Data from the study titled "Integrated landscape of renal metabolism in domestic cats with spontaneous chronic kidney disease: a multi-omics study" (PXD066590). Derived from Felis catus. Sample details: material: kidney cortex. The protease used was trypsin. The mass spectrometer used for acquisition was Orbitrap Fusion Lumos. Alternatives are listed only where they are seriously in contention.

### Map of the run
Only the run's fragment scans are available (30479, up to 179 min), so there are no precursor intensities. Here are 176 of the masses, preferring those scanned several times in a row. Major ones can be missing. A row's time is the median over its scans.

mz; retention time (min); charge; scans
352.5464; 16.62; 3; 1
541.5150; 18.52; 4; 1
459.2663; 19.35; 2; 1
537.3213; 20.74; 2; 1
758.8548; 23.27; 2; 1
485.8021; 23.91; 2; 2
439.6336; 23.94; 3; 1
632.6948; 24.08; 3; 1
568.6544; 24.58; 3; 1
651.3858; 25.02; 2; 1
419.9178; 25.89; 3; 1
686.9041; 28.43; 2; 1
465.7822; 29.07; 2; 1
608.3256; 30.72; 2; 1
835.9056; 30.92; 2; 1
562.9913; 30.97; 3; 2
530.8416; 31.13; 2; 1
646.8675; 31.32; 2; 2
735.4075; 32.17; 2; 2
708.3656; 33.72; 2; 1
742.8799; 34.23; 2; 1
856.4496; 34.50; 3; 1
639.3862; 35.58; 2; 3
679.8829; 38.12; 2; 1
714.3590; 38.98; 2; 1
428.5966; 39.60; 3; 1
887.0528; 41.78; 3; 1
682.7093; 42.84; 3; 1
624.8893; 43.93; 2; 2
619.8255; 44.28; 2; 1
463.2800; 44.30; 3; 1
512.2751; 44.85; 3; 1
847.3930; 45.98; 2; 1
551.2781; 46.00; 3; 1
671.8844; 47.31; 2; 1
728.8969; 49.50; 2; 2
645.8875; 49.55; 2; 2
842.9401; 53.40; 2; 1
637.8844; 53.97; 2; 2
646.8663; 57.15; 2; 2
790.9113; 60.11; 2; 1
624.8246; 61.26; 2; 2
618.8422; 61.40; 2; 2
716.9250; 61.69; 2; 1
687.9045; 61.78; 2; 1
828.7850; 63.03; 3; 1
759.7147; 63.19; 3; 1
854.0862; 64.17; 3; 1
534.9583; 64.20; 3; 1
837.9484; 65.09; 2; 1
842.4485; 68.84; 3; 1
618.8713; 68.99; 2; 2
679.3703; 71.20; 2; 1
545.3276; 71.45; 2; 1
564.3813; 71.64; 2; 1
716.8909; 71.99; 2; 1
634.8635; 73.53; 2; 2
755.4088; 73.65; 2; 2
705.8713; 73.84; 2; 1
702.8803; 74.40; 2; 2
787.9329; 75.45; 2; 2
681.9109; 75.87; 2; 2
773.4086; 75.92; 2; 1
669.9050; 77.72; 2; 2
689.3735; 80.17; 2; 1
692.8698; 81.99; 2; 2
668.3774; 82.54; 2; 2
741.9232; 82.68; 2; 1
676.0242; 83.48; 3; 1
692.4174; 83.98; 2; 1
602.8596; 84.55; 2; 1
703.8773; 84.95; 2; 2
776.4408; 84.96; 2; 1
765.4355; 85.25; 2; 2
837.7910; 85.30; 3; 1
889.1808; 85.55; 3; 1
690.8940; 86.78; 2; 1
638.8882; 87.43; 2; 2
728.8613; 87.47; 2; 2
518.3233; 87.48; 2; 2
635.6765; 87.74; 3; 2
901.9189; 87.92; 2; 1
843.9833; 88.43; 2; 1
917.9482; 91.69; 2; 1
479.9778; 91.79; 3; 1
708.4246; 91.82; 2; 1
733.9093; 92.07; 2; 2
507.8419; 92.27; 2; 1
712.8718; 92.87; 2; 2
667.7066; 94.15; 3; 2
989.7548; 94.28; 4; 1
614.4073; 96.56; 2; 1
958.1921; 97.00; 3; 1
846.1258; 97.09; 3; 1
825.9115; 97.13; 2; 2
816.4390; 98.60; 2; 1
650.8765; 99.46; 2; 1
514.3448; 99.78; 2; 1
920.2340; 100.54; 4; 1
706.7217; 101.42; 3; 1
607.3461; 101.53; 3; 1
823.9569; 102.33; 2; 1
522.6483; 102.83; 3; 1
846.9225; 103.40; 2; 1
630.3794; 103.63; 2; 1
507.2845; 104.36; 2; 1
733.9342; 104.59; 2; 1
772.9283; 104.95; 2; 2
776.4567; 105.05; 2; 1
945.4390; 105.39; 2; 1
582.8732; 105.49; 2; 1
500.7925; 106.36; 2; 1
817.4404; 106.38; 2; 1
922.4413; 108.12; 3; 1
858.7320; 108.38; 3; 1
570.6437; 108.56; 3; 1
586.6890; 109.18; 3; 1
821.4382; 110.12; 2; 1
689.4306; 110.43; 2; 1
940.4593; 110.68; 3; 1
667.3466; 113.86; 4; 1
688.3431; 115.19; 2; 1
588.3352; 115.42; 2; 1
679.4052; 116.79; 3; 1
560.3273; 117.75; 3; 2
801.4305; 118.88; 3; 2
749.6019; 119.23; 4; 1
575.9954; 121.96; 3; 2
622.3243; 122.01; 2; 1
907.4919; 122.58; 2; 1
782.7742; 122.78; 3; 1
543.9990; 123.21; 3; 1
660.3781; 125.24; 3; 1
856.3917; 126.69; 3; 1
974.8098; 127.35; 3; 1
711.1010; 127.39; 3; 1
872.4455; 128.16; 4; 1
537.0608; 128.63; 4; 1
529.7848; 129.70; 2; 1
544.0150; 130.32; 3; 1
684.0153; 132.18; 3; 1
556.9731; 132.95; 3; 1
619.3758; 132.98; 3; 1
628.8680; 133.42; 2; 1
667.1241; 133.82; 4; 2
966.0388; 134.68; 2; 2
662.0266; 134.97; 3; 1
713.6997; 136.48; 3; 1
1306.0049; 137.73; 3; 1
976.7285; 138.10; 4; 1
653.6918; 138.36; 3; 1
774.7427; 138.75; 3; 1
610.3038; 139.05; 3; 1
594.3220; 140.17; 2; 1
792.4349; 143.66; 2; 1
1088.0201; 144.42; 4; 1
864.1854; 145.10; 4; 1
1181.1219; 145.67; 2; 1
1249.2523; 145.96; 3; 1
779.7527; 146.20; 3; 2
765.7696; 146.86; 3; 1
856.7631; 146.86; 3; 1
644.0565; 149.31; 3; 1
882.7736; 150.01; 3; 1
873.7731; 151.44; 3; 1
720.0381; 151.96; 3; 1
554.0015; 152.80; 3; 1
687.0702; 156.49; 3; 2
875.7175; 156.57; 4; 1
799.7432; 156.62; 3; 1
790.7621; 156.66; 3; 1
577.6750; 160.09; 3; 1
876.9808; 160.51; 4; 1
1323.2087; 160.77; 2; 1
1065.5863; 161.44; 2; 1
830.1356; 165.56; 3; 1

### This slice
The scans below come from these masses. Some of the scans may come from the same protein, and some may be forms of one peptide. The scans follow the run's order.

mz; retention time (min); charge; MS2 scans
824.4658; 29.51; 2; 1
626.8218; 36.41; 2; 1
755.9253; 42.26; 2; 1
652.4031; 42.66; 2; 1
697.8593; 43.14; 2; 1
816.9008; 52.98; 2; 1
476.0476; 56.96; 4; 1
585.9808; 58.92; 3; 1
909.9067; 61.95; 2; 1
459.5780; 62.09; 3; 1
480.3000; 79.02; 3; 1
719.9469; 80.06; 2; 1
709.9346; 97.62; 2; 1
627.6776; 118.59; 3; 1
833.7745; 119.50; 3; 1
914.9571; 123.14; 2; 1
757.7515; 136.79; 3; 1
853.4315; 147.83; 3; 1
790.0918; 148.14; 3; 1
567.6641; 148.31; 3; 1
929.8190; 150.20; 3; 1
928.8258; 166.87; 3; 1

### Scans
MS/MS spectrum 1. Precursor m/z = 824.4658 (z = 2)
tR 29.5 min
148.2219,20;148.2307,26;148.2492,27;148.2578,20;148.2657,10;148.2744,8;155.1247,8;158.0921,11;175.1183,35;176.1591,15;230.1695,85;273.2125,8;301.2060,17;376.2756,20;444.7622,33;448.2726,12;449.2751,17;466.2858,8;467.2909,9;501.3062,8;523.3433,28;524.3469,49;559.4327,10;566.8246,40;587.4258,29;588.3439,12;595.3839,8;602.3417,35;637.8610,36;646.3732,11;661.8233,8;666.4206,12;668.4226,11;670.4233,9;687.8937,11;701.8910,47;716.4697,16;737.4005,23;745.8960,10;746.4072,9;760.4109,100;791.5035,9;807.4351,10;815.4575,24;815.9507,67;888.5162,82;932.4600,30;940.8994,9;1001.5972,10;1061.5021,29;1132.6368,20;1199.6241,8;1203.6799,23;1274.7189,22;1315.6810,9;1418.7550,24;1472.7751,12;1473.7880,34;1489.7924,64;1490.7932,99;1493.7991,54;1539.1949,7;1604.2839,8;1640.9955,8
Top candidate: [+229.1629]-K[+229.1629]EGDLMAAQAR [99%]
From: Lamin A/C (LMNA, A0ABI7X8J7)
Fragment matches: y1-NH3 at 158.0921 | y1 at 175.1183 | cleaved tag at 230.1695 | b5++ at 501.3062 | a1 at 559.4327 | b6++ at 566.8246 | b1 at 587.4258 | b7++ at 602.3417 | b8++ at 637.8610 | b9++ at 701.8910 | b2 at 716.4697 | y7 at 760.4109 | parent-H2O++ at 815.4575 | parent-NH3++ at 815.9507 | b4 at 888.5162 | y9 at 932.4600 | b5 at 1001.5972 | y10 at 1061.5021 | b6 at 1132.6368 | b7 at 1203.6799 | b8 at 1274.7189

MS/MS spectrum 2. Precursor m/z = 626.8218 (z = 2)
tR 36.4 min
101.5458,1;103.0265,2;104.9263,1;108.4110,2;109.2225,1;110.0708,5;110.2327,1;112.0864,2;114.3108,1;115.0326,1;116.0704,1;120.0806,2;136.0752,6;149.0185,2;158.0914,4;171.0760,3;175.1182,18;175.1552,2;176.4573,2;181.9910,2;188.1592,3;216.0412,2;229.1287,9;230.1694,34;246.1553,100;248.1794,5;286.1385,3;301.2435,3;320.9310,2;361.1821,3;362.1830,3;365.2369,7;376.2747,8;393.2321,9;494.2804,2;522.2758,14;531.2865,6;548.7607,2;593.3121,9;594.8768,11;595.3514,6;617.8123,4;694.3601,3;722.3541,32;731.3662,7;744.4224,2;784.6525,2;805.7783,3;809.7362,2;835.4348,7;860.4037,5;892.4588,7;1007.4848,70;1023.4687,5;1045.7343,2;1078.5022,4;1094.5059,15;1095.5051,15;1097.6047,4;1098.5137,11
Top candidate: [+229.1629]-YEAELGDAR [99%]
From: Lamin A/C (LMNA, A0ABI7X8J7)
Fragment matches: immonium R-NH3 at 112.0864 | immonium Y at 136.0752 | y1-NH3 at 158.0914 | y1 at 175.1182 | y2-NH3 at 229.1287 | cleaved tag at 230.1694 | y2 at 246.1553 | internal LGD at 286.1385 | y3 at 361.1821 | a1 at 365.2369 | b1 at 393.2321 | a2 at 494.2804 | b2 at 522.2758 | y5 at 531.2865 | b3 at 593.3121 | parent-H2O++ at 617.8123 | a4 at 694.3601 | b4 at 722.3541 | y7 at 731.3662 | b5 at 835.4348 | y8 at 860.4037 | b6 at 892.4588 | b7 at 1007.4848

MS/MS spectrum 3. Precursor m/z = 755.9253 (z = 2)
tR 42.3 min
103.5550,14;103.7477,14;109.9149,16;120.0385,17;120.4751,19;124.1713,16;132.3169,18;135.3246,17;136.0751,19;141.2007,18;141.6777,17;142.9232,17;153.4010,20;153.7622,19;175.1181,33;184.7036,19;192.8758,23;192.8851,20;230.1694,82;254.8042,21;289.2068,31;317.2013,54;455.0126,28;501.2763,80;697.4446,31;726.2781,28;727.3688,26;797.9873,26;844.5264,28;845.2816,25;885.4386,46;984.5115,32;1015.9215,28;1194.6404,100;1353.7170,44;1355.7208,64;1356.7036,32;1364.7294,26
Top candidate: [+229.1629]-SPLVASPEPASAR [99%]
From: Class II aldolase/adducin N-terminal domain-containing protein (ADD1, A0ABI7ZW12)
Fragment matches: y1 at 175.1181 | cleaved tag at 230.1694 | a1 at 289.2068 | b1 at 317.2013 | y5 at 501.2763 | b5 at 697.4446 | y7 at 727.3688 | y9 at 885.4386 | y10 at 984.5115 | y12 at 1194.6404

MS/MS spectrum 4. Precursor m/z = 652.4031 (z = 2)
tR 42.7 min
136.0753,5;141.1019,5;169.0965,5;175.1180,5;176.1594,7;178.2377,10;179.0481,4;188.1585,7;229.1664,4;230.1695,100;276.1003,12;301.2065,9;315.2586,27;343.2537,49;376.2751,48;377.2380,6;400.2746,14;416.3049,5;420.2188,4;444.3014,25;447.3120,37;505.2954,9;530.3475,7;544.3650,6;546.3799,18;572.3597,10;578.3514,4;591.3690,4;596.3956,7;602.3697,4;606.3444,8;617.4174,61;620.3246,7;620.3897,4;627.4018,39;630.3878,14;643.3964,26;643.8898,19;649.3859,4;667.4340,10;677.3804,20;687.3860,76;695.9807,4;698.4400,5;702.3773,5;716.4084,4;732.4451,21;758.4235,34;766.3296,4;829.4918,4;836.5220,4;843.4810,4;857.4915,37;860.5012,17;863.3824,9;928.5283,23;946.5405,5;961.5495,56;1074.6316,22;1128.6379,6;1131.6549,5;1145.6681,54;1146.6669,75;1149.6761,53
Top candidate: [+229.1629]-LTQDAVAK[+229.1629] [99%]
From: RNA transcription, translation and transport factor protein (RTRAF, A0ABI7WF16)
Fragment matches: cleaved tag at 230.1695 | a1 at 315.2586 | b1 at 343.2537 | y1 at 376.2751 | a2 at 416.3049 | b2 at 444.3014 | y2 at 447.3120 | a3 at 544.3650 | y3 at 546.3799 | b3 at 572.3597 | y4 at 617.4174 | parent-H2O++ at 643.3964 | parent-NH3++ at 643.8898 | b4 at 687.3860 | y5 at 732.4451 | b5 at 758.4235 | a6 at 829.4918 | y6-NH3 at 843.4810 | b6 at 857.4915 | y6 at 860.5012 | b7 at 928.5283 | y7 at 961.5495

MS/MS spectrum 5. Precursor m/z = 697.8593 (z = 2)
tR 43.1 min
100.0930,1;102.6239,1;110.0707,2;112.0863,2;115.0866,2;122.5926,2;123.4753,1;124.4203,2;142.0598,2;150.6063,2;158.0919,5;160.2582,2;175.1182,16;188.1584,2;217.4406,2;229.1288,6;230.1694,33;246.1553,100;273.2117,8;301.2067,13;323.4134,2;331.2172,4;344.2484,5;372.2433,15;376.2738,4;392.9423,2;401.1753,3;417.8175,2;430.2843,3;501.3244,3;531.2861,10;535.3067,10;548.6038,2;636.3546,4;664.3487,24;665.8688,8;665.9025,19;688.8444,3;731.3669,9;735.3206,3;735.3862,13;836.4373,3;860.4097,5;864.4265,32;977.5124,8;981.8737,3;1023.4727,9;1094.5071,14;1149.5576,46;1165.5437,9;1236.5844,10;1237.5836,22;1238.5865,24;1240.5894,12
Against scan 2, the neutral mass is about 142.07 Da heavier. Recurring here: that scan's y1, y2, y5, y7 and y8. Moved by the same mass: that scan's b1 to 535.3067 (b3 here), b2 to 664.3487 (b4 here), b3 to 735.3862 (b5 here), b4 to 864.4265 (b6 here), b5 to 977.5124 (b7 here).
Top candidate: [+229.1629]-AAYEAELGDAR [99%]
From: Lamin A/C (LMNA, A0ABI7X8J7)
Fragment matches: immonium R-NH3 at 112.0863 | y1-NH3 at 158.0919 | y1 at 175.1182 | y2-NH3 at 229.1288 | cleaved tag at 230.1694 | y2 at 246.1553 | a1 at 273.2117 | b1 at 301.2067 | a2 at 344.2484 | b2 at 372.2433 | y4-NH3 at 401.1753 | y5 at 531.2861 | b3 at 535.3067 | a4 at 636.3546 | b4 at 664.3487 | y7 at 731.3669 | b5 at 735.3862 | a6 at 836.4373 | y8 at 860.4097 | b6 at 864.4265 | b7 at 977.5124 | y9 at 1023.4727 | y10 at 1094.5071 | b9 at 1149.5576

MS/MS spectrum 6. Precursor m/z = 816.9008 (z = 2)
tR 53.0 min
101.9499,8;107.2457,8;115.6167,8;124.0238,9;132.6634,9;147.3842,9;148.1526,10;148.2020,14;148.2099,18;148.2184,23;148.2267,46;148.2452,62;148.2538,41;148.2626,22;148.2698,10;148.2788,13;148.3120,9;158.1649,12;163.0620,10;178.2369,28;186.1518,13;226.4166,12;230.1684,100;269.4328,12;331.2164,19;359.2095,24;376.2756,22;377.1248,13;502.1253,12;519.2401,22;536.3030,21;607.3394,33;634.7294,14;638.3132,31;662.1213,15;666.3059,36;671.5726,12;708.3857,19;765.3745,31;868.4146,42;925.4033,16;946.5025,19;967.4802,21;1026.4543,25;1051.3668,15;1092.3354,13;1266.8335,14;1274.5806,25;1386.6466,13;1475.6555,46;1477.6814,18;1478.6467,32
Top candidate: [+229.1629]-EC[+57.0215]FVC[+57.0215]TAC[+57.0215]K[+229.1629] [99%]
From: LIM zinc-binding domain-containing protein (FHL2, A0ABI7W450)
Fragment matches: cleaved tag at 230.1684 | a1 at 331.2164 | b1 at 359.2095 | y1 at 376.2756 | b2 at 519.2401 | y2 at 536.3030 | y3 at 607.3394 | a3 at 638.3132 | b3 at 666.3059 | y4 at 708.3857 | b4 at 765.3745 | y5 at 868.4146 | b5 at 925.4033 | y6 at 967.4802 | b6 at 1026.4543 | y8 at 1274.5806

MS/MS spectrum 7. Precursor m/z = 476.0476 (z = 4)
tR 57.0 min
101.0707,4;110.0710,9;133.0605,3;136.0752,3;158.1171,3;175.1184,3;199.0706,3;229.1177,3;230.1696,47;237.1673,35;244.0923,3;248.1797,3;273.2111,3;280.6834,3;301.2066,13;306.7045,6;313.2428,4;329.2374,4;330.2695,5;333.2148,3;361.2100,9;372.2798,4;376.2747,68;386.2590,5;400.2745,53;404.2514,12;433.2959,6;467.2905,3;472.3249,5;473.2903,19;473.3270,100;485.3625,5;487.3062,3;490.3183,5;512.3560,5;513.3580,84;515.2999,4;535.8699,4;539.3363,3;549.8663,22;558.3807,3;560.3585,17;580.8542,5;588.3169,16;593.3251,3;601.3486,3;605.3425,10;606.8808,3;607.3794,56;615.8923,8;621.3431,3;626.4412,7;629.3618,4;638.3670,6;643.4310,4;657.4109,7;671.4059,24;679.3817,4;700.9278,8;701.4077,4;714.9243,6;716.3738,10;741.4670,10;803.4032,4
Top candidate: [+229.1629]-AVLIDK[+229.1629]DQSPK[+229.1629] [99%]
From: 3-hydroxyisobutyryl-CoA hydrolase (HIBCH, A0ABI7ZCK7)
Fragment matches: immonium Q at 101.0707 | internal ID at 229.1177 | cleaved tag at 230.1696 | y2++ at 237.1673 | internal DQ at 244.0923 | a1 at 273.2111 | y3++ at 280.6834 | b1 at 301.2066 | a2 at 372.2798 | y1 at 376.2747 | b2 at 400.2745 | internal DK[+229.1629] at 473.2903 | y2 at 473.3270 | a3 at 485.3625 | b3 at 513.3580 | b6++ at 549.8663 | y3 at 560.3585 | y6++ at 580.8542 | internal DK[+229.1629]D at 588.3169 | internal K[+229.1629]DQ at 601.3486 | b7++ at 607.3794 | b4 at 626.4412 | y7-H2O++ at 629.3618 | y7++ at 638.3670 | b8++ at 671.4059 | b9++ at 714.9243 | internal DK[+229.1629]DQ at 716.3738 | b5 at 741.4670

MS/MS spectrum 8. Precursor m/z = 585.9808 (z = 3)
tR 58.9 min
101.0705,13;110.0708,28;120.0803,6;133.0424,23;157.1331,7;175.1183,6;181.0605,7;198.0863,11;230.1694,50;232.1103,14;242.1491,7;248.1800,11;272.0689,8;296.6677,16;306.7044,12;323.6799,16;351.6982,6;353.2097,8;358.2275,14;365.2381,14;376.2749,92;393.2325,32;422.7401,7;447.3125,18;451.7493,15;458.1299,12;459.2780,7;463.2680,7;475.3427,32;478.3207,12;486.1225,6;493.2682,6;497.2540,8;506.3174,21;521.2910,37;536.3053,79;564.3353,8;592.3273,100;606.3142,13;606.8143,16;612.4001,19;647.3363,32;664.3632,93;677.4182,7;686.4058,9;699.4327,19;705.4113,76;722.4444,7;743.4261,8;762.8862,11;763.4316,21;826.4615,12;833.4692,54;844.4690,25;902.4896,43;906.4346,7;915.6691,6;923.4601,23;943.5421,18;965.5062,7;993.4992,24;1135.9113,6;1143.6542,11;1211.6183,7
Top candidate: [+229.1629]-QYALQC[+57.0215]VQC[+57.0215]K[+229.1629] [99%]
From: LIM zinc-binding domain-containing protein (FHL2, A0ABI7W450)
Fragment matches: immonium Q at 101.0705 | immonium C(cam) at 133.0424 | cleaved tag at 230.1694 | internal LQ at 242.1491 | b1 at 358.2275 | y1 at 376.2749 | b2 at 521.2910 | y2 at 536.3053 | a3 at 564.3353 | b3 at 592.3273 | y3-NH3 at 647.3363 | y3 at 664.3632 | a4 at 677.4182 | b4 at 705.4113 | y4 at 763.4316 | b5 at 833.4692 | y5-NH3 at 906.4346 | y5 at 923.4601 | a6 at 965.5062 | b6 at 993.4992

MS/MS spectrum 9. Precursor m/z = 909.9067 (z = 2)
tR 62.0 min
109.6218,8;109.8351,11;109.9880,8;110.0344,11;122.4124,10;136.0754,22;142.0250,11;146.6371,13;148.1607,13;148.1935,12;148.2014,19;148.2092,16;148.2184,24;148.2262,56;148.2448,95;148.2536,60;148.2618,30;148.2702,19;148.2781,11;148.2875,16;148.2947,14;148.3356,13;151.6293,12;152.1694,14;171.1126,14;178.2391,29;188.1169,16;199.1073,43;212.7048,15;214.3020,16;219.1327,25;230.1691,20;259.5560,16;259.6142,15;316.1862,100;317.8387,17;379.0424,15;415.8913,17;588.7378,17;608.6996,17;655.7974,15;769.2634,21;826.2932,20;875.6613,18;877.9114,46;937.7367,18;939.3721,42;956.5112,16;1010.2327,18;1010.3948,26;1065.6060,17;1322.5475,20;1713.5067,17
Top candidate: DQNNHC[+57.0215]GIATAASYPTV [85%]
From: Cathepsin L1 (LOC101086605, A0ABI7WP54)
Fragment matches: immonium Y at 136.0754 | y2 at 219.1327 | y3 at 316.1862 | b6 at 769.2634 | b7 at 826.2932 | b8 at 939.3721 | b9 at 1010.3948 | b13-H2O at 1322.5475

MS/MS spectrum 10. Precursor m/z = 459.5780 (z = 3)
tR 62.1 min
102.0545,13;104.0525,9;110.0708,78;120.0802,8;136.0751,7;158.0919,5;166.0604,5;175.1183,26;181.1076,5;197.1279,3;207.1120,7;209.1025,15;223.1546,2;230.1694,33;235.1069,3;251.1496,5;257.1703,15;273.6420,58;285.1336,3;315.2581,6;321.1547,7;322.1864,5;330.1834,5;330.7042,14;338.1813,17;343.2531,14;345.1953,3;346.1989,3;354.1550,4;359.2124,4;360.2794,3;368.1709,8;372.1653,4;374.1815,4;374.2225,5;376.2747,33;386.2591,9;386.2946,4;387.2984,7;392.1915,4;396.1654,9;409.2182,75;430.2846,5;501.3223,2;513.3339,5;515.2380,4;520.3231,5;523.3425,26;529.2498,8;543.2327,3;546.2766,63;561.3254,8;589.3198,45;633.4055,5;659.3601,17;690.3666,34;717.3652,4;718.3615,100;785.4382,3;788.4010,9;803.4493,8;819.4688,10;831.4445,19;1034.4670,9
Top candidate: [+229.1629]-LDMEIHAYR [99%]
From: Lamin A/C (LMNA, A0ABI7X8J7)
Fragment matches: immonium E at 102.0545 | immonium M at 104.0525 | immonium H at 110.0708 | immonium Y at 136.0751 | y1-NH3 at 158.0919 | y1 at 175.1183 | internal HA-CO at 181.1076 | internal AY-CO at 207.1120 | internal HA at 209.1025 | internal IH-CO at 223.1546 | cleaved tag at 230.1694 | internal AY at 235.1069 | internal IH at 251.1496 | y4++ at 273.6420 | a1 at 315.2581 | y2-NH3 at 321.1547 | internal IHA at 322.1864 | y5++ at 330.1834 | y2 at 338.1813 | b1 at 343.2531 | internal HAY at 372.1653 | y3-NH3 at 392.1915 | y3 at 409.2182 | a2 at 430.2846 | y4-NH3 at 529.2498 | y4 at 546.2766 | a3 at 561.3254 | b3 at 589.3198 | y5 at 659.3601 | a4 at 690.3666 | b4 at 718.3615 | y6 at 788.4010 | a5 at 803.4493 | b5 at 831.4445 | y8 at 1034.4670

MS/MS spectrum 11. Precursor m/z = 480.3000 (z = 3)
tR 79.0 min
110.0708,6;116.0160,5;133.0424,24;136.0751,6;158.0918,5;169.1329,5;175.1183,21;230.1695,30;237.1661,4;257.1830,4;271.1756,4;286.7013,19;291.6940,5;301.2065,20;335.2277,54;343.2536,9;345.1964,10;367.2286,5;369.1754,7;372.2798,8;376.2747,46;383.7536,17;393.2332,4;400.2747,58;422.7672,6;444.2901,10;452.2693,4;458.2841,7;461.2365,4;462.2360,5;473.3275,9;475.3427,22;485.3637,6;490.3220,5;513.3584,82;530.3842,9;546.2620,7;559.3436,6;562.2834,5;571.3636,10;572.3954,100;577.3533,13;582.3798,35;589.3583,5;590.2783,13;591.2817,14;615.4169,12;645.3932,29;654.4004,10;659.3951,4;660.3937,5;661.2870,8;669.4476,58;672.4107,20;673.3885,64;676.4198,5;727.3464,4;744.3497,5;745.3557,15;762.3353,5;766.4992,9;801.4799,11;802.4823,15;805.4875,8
Top candidate: [+229.1629]-AVLC[+57.0215]PPPVK[+229.1629] [99%]
From: Rac family small GTPase 1 (RAC1, A0ABI7WK52)
Fragment matches: immonium C(cam) at 133.0424 | cleaved tag at 230.1695 | y3++ at 286.7013 | b1 at 301.2065 | y4++ at 335.2277 | a2 at 372.2798 | y1 at 376.2747 | y5++ at 383.7536 | b2 at 400.2747 | y2 at 475.3427 | a3 at 485.3637 | b3 at 513.3584 | y3 at 572.3954 | a4 at 645.3932 | y4 at 669.4476 | b4 at 673.3885 | y5 at 766.4992

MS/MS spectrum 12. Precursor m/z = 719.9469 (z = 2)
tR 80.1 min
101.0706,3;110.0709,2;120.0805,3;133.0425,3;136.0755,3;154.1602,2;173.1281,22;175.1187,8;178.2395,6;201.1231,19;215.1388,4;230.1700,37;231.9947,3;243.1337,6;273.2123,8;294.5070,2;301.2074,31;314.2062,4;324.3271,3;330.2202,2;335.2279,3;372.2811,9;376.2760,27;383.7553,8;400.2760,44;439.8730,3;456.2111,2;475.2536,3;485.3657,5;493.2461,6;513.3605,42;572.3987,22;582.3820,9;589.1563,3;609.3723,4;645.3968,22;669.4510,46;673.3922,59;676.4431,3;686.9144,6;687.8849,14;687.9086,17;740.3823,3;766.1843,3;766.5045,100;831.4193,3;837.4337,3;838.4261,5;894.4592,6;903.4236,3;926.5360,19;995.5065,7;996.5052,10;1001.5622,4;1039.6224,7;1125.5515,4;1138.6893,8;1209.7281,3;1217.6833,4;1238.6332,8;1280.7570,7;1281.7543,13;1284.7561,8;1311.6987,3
Same neutral mass as scan 11, in a different charge state. Shared peaks include that scan's b3, b4, y1, y3, y4, y4++, y5 and y5++.
Top candidate: [+229.1629]-AVLC[+57.0215]PPPVK[+229.1629] [99%]
From: Rac family small GTPase 1 (RAC1, A0ABI7WK52)
Fragment matches: immonium C(cam) at 133.0425 | cleaved tag at 230.1700 | a1 at 273.2123 | b1 at 301.2074 | y4++ at 335.2279 | a2 at 372.2811 | y1 at 376.2760 | y5++ at 383.7553 | b2 at 400.2760 | a3 at 485.3657 | b3 at 513.3605 | y3 at 572.3987 | a4 at 645.3968 | y4 at 669.4510 | b4 at 673.3922 | y5 at 766.5045 | y6 at 926.5360 | y7 at 1039.6224 | y8 at 1138.6893

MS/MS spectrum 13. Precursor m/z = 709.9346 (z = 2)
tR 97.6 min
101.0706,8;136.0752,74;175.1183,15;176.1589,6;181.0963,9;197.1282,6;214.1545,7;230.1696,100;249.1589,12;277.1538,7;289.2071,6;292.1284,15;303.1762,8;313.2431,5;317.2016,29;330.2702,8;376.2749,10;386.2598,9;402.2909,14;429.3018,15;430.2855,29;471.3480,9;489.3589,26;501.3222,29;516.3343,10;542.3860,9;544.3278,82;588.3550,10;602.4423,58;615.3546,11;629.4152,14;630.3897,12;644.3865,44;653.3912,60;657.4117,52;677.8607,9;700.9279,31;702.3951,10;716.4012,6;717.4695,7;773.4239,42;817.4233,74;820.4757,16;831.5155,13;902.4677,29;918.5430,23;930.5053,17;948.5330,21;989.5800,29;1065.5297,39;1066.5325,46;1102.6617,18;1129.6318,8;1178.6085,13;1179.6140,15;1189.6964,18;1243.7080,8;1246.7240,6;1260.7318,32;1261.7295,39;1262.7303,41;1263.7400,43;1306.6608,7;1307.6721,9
Top candidate: [+229.1629]-SLASNDLK[+229.1629]L [99%]
From: 3-hydroxyisobutyryl-CoA hydrolase (HIBCH, A0ABI7ZCK7)
Fragment matches: cleaved tag at 230.1696 | a1 at 289.2071 | b1 at 317.2016 | a2 at 402.2909 | b2 at 430.2855 | y2-H2O at 471.3480 | y2 at 489.3589 | b3 at 501.3222 | b4 at 588.3550 | y3 at 602.4423 | b8++ at 644.3865 | parent-H2O++ at 700.9279 | b5 at 702.3951 | y4 at 717.4695 | b6 at 817.4233 | y5 at 831.5155 | y6 at 918.5430 | b7 at 930.5053 | y7 at 989.5800 | y8 at 1102.6617

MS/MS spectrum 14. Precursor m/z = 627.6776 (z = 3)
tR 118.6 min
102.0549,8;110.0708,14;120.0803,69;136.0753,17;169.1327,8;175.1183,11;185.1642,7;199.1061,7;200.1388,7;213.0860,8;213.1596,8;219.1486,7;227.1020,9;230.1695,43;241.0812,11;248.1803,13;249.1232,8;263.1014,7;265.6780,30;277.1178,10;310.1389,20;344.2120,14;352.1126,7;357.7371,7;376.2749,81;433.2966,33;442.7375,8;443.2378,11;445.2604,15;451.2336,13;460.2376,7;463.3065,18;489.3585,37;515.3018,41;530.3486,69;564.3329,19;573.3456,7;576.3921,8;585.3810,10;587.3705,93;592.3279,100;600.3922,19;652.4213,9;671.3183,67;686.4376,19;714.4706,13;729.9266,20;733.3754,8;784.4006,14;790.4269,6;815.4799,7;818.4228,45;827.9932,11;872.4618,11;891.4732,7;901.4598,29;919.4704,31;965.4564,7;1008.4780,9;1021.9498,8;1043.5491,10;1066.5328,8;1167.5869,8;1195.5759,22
Top candidate: [+229.1629]-GTGFPETFEVGPGK[+229.1629] [99%]
From: Malonyl-CoA:ACP transacylase (MAT) domain-containing protein (MCAT, A0ABI7ZQP1)
Fragment matches: immonium E at 102.0549 | immonium F at 120.0803 | internal PE-CO at 199.1061 | internal PE at 227.1020 | cleaved tag at 230.1695 | internal TF at 249.1232 | y3++ at 265.6780 | internal FE at 277.1178 | y1 at 376.2749 | y2 at 433.2966 | b3 at 445.2604 | y3 at 530.3486 | a4 at 564.3329 | y4 at 587.3705 | b4 at 592.3279 | y5 at 686.4376 | a6 at 790.4269 | y6 at 815.4799 | b6 at 818.4228 | a7 at 891.4732 | b7-H2O at 901.4598 | b7 at 919.4704 | b8 at 1066.5328 | a9 at 1167.5869 | b9 at 1195.5759

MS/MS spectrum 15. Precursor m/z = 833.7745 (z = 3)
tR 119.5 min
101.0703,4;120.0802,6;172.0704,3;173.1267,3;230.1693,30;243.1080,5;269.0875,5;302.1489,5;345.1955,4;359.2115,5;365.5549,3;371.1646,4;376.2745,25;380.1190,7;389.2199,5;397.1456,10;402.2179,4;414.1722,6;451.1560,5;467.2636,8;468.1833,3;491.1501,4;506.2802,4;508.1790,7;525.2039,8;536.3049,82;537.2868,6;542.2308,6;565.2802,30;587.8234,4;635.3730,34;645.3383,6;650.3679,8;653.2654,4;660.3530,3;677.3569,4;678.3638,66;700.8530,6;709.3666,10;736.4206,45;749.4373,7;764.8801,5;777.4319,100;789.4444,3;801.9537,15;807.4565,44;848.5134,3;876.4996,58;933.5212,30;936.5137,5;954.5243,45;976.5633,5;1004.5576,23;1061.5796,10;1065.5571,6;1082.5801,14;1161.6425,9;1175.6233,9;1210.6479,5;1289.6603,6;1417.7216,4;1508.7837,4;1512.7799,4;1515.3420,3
Top candidate: [+229.1629]-DGYLVVGAGNNQQFATVC[+57.0215]K[+229.1629] [99%]
From: Succinyl-CoA:glutarate-CoA transferase (SUGCT, A0ABI7XEL0)
Fragment matches: immonium Q at 101.0703 | immonium F at 120.0802 | internal GN at 172.0704 | cleaved tag at 230.1693 | internal NQ at 243.1080 | b1 at 345.1955 | internal NQQ at 371.1646 | y1 at 376.2745 | b2 at 402.2179 | internal GNNQ at 414.1722 | y2 at 536.3049 | a3 at 537.2868 | b3 at 565.2802 | y3 at 635.3730 | a4 at 650.3679 | b4-H2O at 660.3530 | b4 at 678.3638 | y4 at 736.4206 | a5 at 749.4373 | b5 at 777.4319 | y5-H2O at 789.4444 | y5 at 807.4565 | b6 at 876.4996 | b7 at 933.5212 | y6-H2O at 936.5137 | y6 at 954.5243 | a8 at 976.5633 | b8 at 1004.5576 | b9 at 1061.5796 | y7-NH3 at 1065.5571 | y7 at 1082.5801 | b10 at 1175.6233 | y8 at 1210.6479 | b11 at 1289.6603 | b12 at 1417.7216

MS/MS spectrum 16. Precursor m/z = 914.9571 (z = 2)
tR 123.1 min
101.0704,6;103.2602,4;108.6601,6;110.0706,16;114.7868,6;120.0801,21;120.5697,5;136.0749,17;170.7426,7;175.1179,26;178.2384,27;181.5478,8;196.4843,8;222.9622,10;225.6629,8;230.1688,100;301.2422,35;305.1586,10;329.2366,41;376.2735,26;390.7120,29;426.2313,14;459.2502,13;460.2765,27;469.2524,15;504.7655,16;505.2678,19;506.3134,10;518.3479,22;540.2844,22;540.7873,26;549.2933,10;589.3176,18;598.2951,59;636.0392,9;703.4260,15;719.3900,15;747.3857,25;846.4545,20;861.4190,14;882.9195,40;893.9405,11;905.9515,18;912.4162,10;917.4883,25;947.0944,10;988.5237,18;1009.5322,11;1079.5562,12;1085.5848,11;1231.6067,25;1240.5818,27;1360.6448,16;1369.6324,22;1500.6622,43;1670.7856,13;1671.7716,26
Top candidate: [+229.1629]-VMEGTVAAQDEFFR [99%]
From: Tyrosine-protein kinase (CSK, A0ABI8A1D8)
Fragment matches: immonium Q at 101.0704 | immonium F at 120.0801 | y1 at 175.1179 | cleaved tag at 230.1688 | a1 at 301.2422 | y2-NH3 at 305.1586 | b1 at 329.2366 | b2 at 460.2765 | y3 at 469.2524 | b3 at 589.3176 | y4 at 598.2951 | a5 at 719.3900 | b5 at 747.3857 | b6 at 846.4545 | parent-H2O++ at 905.9515 | y7 at 912.4162 | b7 at 917.4883 | b8 at 988.5237 | b10 at 1231.6067 | y11 at 1240.5818 | b11 at 1360.6448 | y12 at 1369.6324 | y13 at 1500.6622

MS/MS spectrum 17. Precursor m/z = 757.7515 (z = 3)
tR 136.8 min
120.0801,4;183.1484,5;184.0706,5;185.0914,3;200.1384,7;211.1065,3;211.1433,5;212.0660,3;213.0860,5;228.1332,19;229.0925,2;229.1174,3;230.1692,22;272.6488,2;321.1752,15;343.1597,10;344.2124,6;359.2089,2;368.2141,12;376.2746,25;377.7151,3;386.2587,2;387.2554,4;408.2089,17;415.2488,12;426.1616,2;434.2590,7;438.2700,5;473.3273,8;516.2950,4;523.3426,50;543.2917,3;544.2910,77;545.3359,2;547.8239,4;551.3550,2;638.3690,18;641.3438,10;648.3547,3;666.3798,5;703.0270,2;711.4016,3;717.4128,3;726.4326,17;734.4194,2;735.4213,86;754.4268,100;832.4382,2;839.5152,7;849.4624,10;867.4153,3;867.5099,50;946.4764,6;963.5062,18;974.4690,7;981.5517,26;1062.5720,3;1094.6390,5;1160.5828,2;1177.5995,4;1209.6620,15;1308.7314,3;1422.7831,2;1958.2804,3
Top candidate: [+229.1629]-NAEPLINLDVNNPDFK[+229.1629] [99%]
From: RNA transcription, translation and transport factor protein (RTRAF, A0ABI7WF16)
Fragment matches: immonium F at 120.0801 | internal PL-CO at 183.1484 | internal PD-CO at 185.0914 | internal IN-CO at 200.1384 | internal PL at 211.1433 | internal PD at 213.0860 | internal IN at 228.1332 | internal NN at 229.0925 | internal LD at 229.1174 | cleaved tag at 230.1692 | internal NLD at 343.1597 | b1 at 344.2124 | y4-H2O++ at 359.2089 | y4++ at 368.2141 | y1 at 376.2746 | a2 at 387.2554 | b2 at 415.2488 | internal PLIN at 438.2700 | a3 at 516.2950 | y2 at 523.3426 | b3 at 544.2910 | internal PLINL at 551.3550 | y3 at 638.3690 | b4 at 641.3438 | internal PLINLD at 666.3798 | y4-H2O at 717.4128 | a5 at 726.4326 | y4 at 735.4213 | b5 at 754.4268 | y5-NH3 at 832.4382 | a6 at 839.5152 | y5 at 849.4624 | b6 at 867.5099 | y6-NH3 at 946.4764 | y6 at 963.5062 | b7 at 981.5517 | y7 at 1062.5720 | b8 at 1094.6390 | y8-NH3 at 1160.5828 | y8 at 1177.5995 | b9 at 1209.6620 | b10 at 1308.7314 | b11 at 1422.7831

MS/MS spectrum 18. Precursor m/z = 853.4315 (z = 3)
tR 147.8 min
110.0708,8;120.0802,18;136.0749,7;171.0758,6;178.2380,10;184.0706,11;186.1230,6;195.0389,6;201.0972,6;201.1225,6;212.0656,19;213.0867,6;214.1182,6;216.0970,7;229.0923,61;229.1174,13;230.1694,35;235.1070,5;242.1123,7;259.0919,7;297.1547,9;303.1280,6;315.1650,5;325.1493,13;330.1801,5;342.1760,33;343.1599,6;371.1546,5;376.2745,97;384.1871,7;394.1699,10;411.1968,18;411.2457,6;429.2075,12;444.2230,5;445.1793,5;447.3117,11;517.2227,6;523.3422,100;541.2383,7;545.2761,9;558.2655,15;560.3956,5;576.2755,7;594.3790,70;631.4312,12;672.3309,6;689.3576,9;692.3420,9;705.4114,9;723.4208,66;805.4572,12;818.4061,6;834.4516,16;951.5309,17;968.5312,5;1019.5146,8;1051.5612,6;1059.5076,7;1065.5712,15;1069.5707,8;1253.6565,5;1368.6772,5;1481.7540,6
Top candidate: NNLSFIETSALDSTNVEEAFK[+229.1629] [99%]
From: RAB11B, member RAS oncogene family (A0ABI7ZMD3)
Fragment matches: immonium F at 120.0802 | internal NV-CO at 186.1230 | a2 at 201.0972 | internal LS at 201.1225 | b2-NH3 at 212.0656 | internal NV at 214.1182 | internal TN at 216.0970 | b2 at 229.0923 | internal LD at 229.1174 | cleaved tag at 230.1694 | internal SF at 235.1070 | internal EE at 259.0919 | internal NLS-H2O at 297.1547 | internal STN at 303.1280 | internal NLS at 315.1650 | b3-NH3 at 325.1493 | b3 at 342.1760 | internal NVE at 343.1599 | y1 at 376.2745 | b4-H2O at 411.1968 | b4 at 429.2075 | y2 at 523.3422 | b5-H2O at 558.2655 | b5 at 576.2755 | y3 at 594.3790 | b6-NH3 at 672.3309 | b6 at 689.3576 | y4-H2O at 705.4114 | y4 at 723.4208 | b7 at 818.4061 | y5-H2O at 834.4516 | y6 at 951.5309 | b10-H2O at 1059.5076 | y7 at 1065.5712 | y9 at 1253.6565 | y10 at 1368.6772 | y11 at 1481.7540

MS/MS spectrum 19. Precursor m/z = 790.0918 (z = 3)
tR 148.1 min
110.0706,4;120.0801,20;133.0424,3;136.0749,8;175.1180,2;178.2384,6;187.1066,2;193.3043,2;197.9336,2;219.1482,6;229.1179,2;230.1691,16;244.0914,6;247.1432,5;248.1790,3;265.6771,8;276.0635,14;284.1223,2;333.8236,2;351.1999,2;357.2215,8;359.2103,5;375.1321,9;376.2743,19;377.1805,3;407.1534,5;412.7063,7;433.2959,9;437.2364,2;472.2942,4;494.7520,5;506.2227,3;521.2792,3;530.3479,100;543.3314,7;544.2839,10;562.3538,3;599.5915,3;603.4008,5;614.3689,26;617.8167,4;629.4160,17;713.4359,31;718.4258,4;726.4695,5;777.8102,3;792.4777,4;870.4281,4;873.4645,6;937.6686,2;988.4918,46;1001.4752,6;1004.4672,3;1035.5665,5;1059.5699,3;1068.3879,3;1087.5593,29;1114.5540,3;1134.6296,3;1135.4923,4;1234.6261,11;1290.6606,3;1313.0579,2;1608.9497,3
Top candidate: [+229.1629]-ELAAVC[+57.0215]DVFVENYVPGK[+229.1629] [99%]
From: Succinyl-CoA:glutarate-CoA transferase (SUGCT, A0ABI7XEL0)
Fragment matches: immonium F at 120.0801 | immonium C(cam) at 133.0424 | immonium Y at 136.0749 | internal VF-CO at 219.1482 | internal VE at 229.1179 | cleaved tag at 230.1691 | internal EN at 244.0914 | internal VF at 247.1432 | y3++ at 265.6771 | internal C[+57.0215]D at 276.0635 | b1 at 359.2103 | internal VC[+57.0215]D at 375.1321 | y1 at 376.2743 | internal NYV at 377.1805 | internal ENY at 407.1534 | y2 at 433.2959 | b2 at 472.2942 | internal VENY at 506.2227 | y3 at 530.3479 | b3 at 543.3314 | b4 at 614.3689 | y4 at 629.4160 | b5 at 713.4359 | y5 at 792.4777 | b6 at 873.4645 | b7 at 988.4918 | y7 at 1035.5665 | a8 at 1059.5699 | b8 at 1087.5593 | y8 at 1134.6296 | b9 at 1234.6261

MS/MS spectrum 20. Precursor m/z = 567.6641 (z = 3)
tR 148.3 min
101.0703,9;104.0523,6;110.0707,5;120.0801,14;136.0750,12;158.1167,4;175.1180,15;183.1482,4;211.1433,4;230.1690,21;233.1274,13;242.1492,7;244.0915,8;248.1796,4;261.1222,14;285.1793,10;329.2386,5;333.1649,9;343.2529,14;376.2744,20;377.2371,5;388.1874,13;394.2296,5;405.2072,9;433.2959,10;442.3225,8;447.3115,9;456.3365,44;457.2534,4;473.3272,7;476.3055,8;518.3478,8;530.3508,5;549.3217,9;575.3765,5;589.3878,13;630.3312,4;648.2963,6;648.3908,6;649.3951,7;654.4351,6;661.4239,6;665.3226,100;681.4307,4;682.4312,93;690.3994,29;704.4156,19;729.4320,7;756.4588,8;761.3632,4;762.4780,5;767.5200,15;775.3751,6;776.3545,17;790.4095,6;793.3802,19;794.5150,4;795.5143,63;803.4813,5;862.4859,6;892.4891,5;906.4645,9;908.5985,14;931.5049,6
Top candidate: [+229.1629]-LLPELLQPYTER [99%]
From: BHLH domain-containing protein (COASY, A0ABI7X255)
Fragment matches: immonium Q at 101.0703 | immonium Y at 136.0750 | y1 at 175.1180 | internal LP-CO at 183.1482 | internal LP at 211.1433 | cleaved tag at 230.1690 | internal PY-CO at 233.1274 | internal LQ at 242.1492 | internal PY at 261.1222 | y5++ at 333.1649 | b1 at 343.2529 | y3 at 405.2072 | b2 at 456.3365 | y5-NH3 at 648.2963 | a4 at 654.4351 | y5 at 665.3226 | b4 at 682.4312 | a5 at 767.5200 | y6-H2O at 775.3751 | y6-NH3 at 776.3545 | y6 at 793.3802 | b5 at 795.5143 | y7 at 906.4645 | b6 at 908.5985

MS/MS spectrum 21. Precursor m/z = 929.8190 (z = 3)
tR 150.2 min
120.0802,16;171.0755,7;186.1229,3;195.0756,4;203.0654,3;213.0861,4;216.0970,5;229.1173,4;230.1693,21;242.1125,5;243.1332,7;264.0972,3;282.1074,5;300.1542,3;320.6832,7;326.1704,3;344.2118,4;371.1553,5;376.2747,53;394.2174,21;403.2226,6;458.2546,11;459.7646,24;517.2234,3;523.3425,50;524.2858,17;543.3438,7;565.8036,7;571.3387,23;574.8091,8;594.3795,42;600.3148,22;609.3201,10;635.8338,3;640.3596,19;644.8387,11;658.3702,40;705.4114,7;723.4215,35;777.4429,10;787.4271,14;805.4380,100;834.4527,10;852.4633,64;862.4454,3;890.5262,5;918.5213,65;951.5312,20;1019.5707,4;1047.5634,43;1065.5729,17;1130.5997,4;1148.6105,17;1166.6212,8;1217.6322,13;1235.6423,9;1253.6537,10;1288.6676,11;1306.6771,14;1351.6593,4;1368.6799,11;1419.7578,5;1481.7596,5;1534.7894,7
Compared with scan 18, the neutral mass is about 229.16 Da heavier. The peaks in common include scan 18's y2, y3, y4, y6, y7, y9, y10 and y11. Shifted by that mass: scan 18's b2 to 458.2546, b3 to 571.3387, b4 to 658.3702, b5 to 805.4380, b6 to 918.5213.
Top candidate: [+229.1629]-NNLSFIETSALDSTNVEEAFK[+229.1629] [99%]
From: RAB11B, member RAS oncogene family (A0ABI7ZMD3)
Fragment matches: immonium F at 120.0802 | internal DS at 203.0654 | internal TN at 216.0970 | internal LD at 229.1173 | cleaved tag at 230.1693 | internal IE at 243.1332 | internal ALD at 300.1542 | b1 at 344.2118 | y1 at 376.2747 | b2 at 458.2546 | y2 at 523.3425 | y7-H2O++ at 524.2858 | a3 at 543.3438 | b3 at 571.3387 | y8-H2O++ at 574.8091 | y3 at 594.3795 | b4-H2O at 640.3596 | b4 at 658.3702 | y4-H2O at 705.4114 | y4 at 723.4215 | a5 at 777.4429 | b5-H2O at 787.4271 | b5 at 805.4380 | y5-H2O at 834.4527 | y5 at 852.4633 | a6 at 890.5262 | b6 at 918.5213 | y6 at 951.5312 | a7 at 1019.5707 | b7 at 1047.5634 | y7 at 1065.5729 | b8-H2O at 1130.5997 | b8 at 1148.6105 | y8 at 1166.6212 | b9-H2O at 1217.6322 | b9 at 1235.6423 | y9 at 1253.6537 | b10-H2O at 1288.6676 | b10 at 1306.6771 | y10-NH3 at 1351.6593 | y10 at 1368.6799 | b11 at 1419.7578 | y11 at 1481.7596 | b12 at 1534.7894

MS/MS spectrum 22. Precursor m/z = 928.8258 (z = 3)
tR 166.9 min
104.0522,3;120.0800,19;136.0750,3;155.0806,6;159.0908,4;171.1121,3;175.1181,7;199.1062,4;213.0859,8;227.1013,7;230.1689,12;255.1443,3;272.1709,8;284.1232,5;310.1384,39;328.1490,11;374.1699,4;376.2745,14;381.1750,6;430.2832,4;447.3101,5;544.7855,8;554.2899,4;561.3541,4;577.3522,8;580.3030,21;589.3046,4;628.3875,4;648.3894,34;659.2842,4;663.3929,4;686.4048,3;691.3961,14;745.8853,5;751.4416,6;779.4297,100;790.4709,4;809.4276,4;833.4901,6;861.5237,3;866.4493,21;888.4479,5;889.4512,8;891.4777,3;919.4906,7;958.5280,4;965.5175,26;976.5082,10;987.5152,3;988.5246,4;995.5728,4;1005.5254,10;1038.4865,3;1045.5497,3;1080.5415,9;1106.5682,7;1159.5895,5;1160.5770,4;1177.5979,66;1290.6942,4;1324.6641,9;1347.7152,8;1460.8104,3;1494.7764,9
Top candidate: [+229.1629]-SLFAMPETAIGLFPDVGGGYFLPR [99%]
From: 3-hydroxyisobutyryl-CoA hydrolase (HIBCH, A0ABI7ZCK7)
Fragment matches: immonium M at 104.0522 | immonium F at 120.0800 | immonium Y at 136.0750 | internal IG at 171.1121 | y1 at 175.1181 | internal PE-CO at 199.1062 | internal PD at 213.0859 | internal PE at 227.1013 | cleaved tag at 230.1689 | y2-NH3 at 255.1443 | y2 at 272.1709 | internal PET-H2O at 310.1384 | internal PET at 328.1490 | b2 at 430.2832 | b3 at 577.3522 | y11++ at 589.3046 | b4 at 648.3894 | b5 at 779.4297 | y7 at 809.4276 | y8 at 866.4493 | y9 at 965.5175 | b7-H2O at 987.5152 | b7 at 1005.5254 | y10 at 1080.5415 | b8 at 1106.5682 | b9-H2O at 1159.5895 | y11-NH3 at 1160.5770 | b9 at 1177.5979 | b10 at 1290.6942 | y12 at 1324.6641 | b11 at 1347.7152 | y14 at 1494.7764

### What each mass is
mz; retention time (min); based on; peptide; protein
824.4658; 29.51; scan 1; [+229.1629]-K[+229.1629]EGDLMAAQAR; LMNA
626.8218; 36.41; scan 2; [+229.1629]-YEAELGDAR; LMNA
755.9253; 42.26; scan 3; [+229.1629]-SPLVASPEPASAR; ADD1
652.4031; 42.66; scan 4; [+229.1629]-LTQDAVAK[+229.1629]; RTRAF
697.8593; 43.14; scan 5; [+229.1629]-AAYEAELGDAR; LMNA
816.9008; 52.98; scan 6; [+229.1629]-EC[+57.0215]FVC[+57.0215]TAC[+57.0215]K[+229.1629]; FHL2
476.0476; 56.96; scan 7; [+229.1629]-AVLIDK[+229.1629]DQSPK[+229.1629]; HIBCH
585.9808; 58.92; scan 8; [+229.1629]-QYALQC[+57.0215]VQC[+57.0215]K[+229.1629]; FHL2
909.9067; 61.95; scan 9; DQNNHC[+57.0215]GIATAASYPTV; Cathepsin L1 (A0ABI7WP54)
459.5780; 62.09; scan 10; [+229.1629]-LDMEIHAYR; LMNA
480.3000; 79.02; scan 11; [+229.1629]-AVLC[+57.0215]PPPVK[+229.1629]; RAC1
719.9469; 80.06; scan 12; [+229.1629]-AVLC[+57.0215]PPPVK[+229.1629]; RAC1
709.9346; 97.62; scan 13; [+229.1629]-SLASNDLK[+229.1629]L; HIBCH
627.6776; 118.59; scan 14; [+229.1629]-GTGFPETFEVGPGK[+229.1629]; MCAT
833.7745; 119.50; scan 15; [+229.1629]-DGYLVVGAGNNQQFATVC[+57.0215]K[+229.1629]; SUGCT
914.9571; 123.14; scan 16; [+229.1629]-VMEGTVAAQDEFFR; CSK
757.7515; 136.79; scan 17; [+229.1629]-NAEPLINLDVNNPDFK[+229.1629]; RTRAF
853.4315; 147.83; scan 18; NNLSFIETSALDSTNVEEAFK[+229.1629]; RAB11B, member RAS oncogene family (A0ABI7ZMD3)
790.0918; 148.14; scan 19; [+229.1629]-ELAAVC[+57.0215]DVFVENYVPGK[+229.1629]; SUGCT
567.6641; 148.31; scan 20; [+229.1629]-LLPELLQPYTER; COASY
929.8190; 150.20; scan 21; [+229.1629]-NNLSFIETSALDSTNVEEAFK[+229.1629]; RAB11B, member RAS oncogene family (A0ABI7ZMD3)
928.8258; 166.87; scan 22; [+229.1629]-SLFAMPETAIGLFPDVGGGYFLPR; HIBCH

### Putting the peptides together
- Scans 1, 2, 5 and 10: 4 peptides of Lamin A/C (LMNA, A0ABI7X8J7). These scans cover residues 79-89, 123-133 and 369-377 of its 634 residues.
- Scans 4 and 17: 2 peptides of RNA transcription, translation and transport factor protein (RTRAF, A0ABI7WF16). These scans cover residues 110-125 and 158-165 of its 238 residues.
- Scans 6 and 8: 2 peptides of LIM zinc-binding domain-containing protein (FHL2, A0ABI7W450). These scans cover residues 158-167 and 185-193 of its 280 residues.
- Scans 7, 13 and 22: 3 peptides of 3-hydroxyisobutyryl-CoA hydrolase (HIBCH, A0ABI7ZCK7). These scans cover residues 163-186, 380-390 and 410-418 of its 418 residues.
- Scans 15 and 19: 2 peptides of Succinyl-CoA:glutarate-CoA transferase (SUGCT, A0ABI7XEL0). These scans cover residues 121-137 and 278-296 of its 438 residues.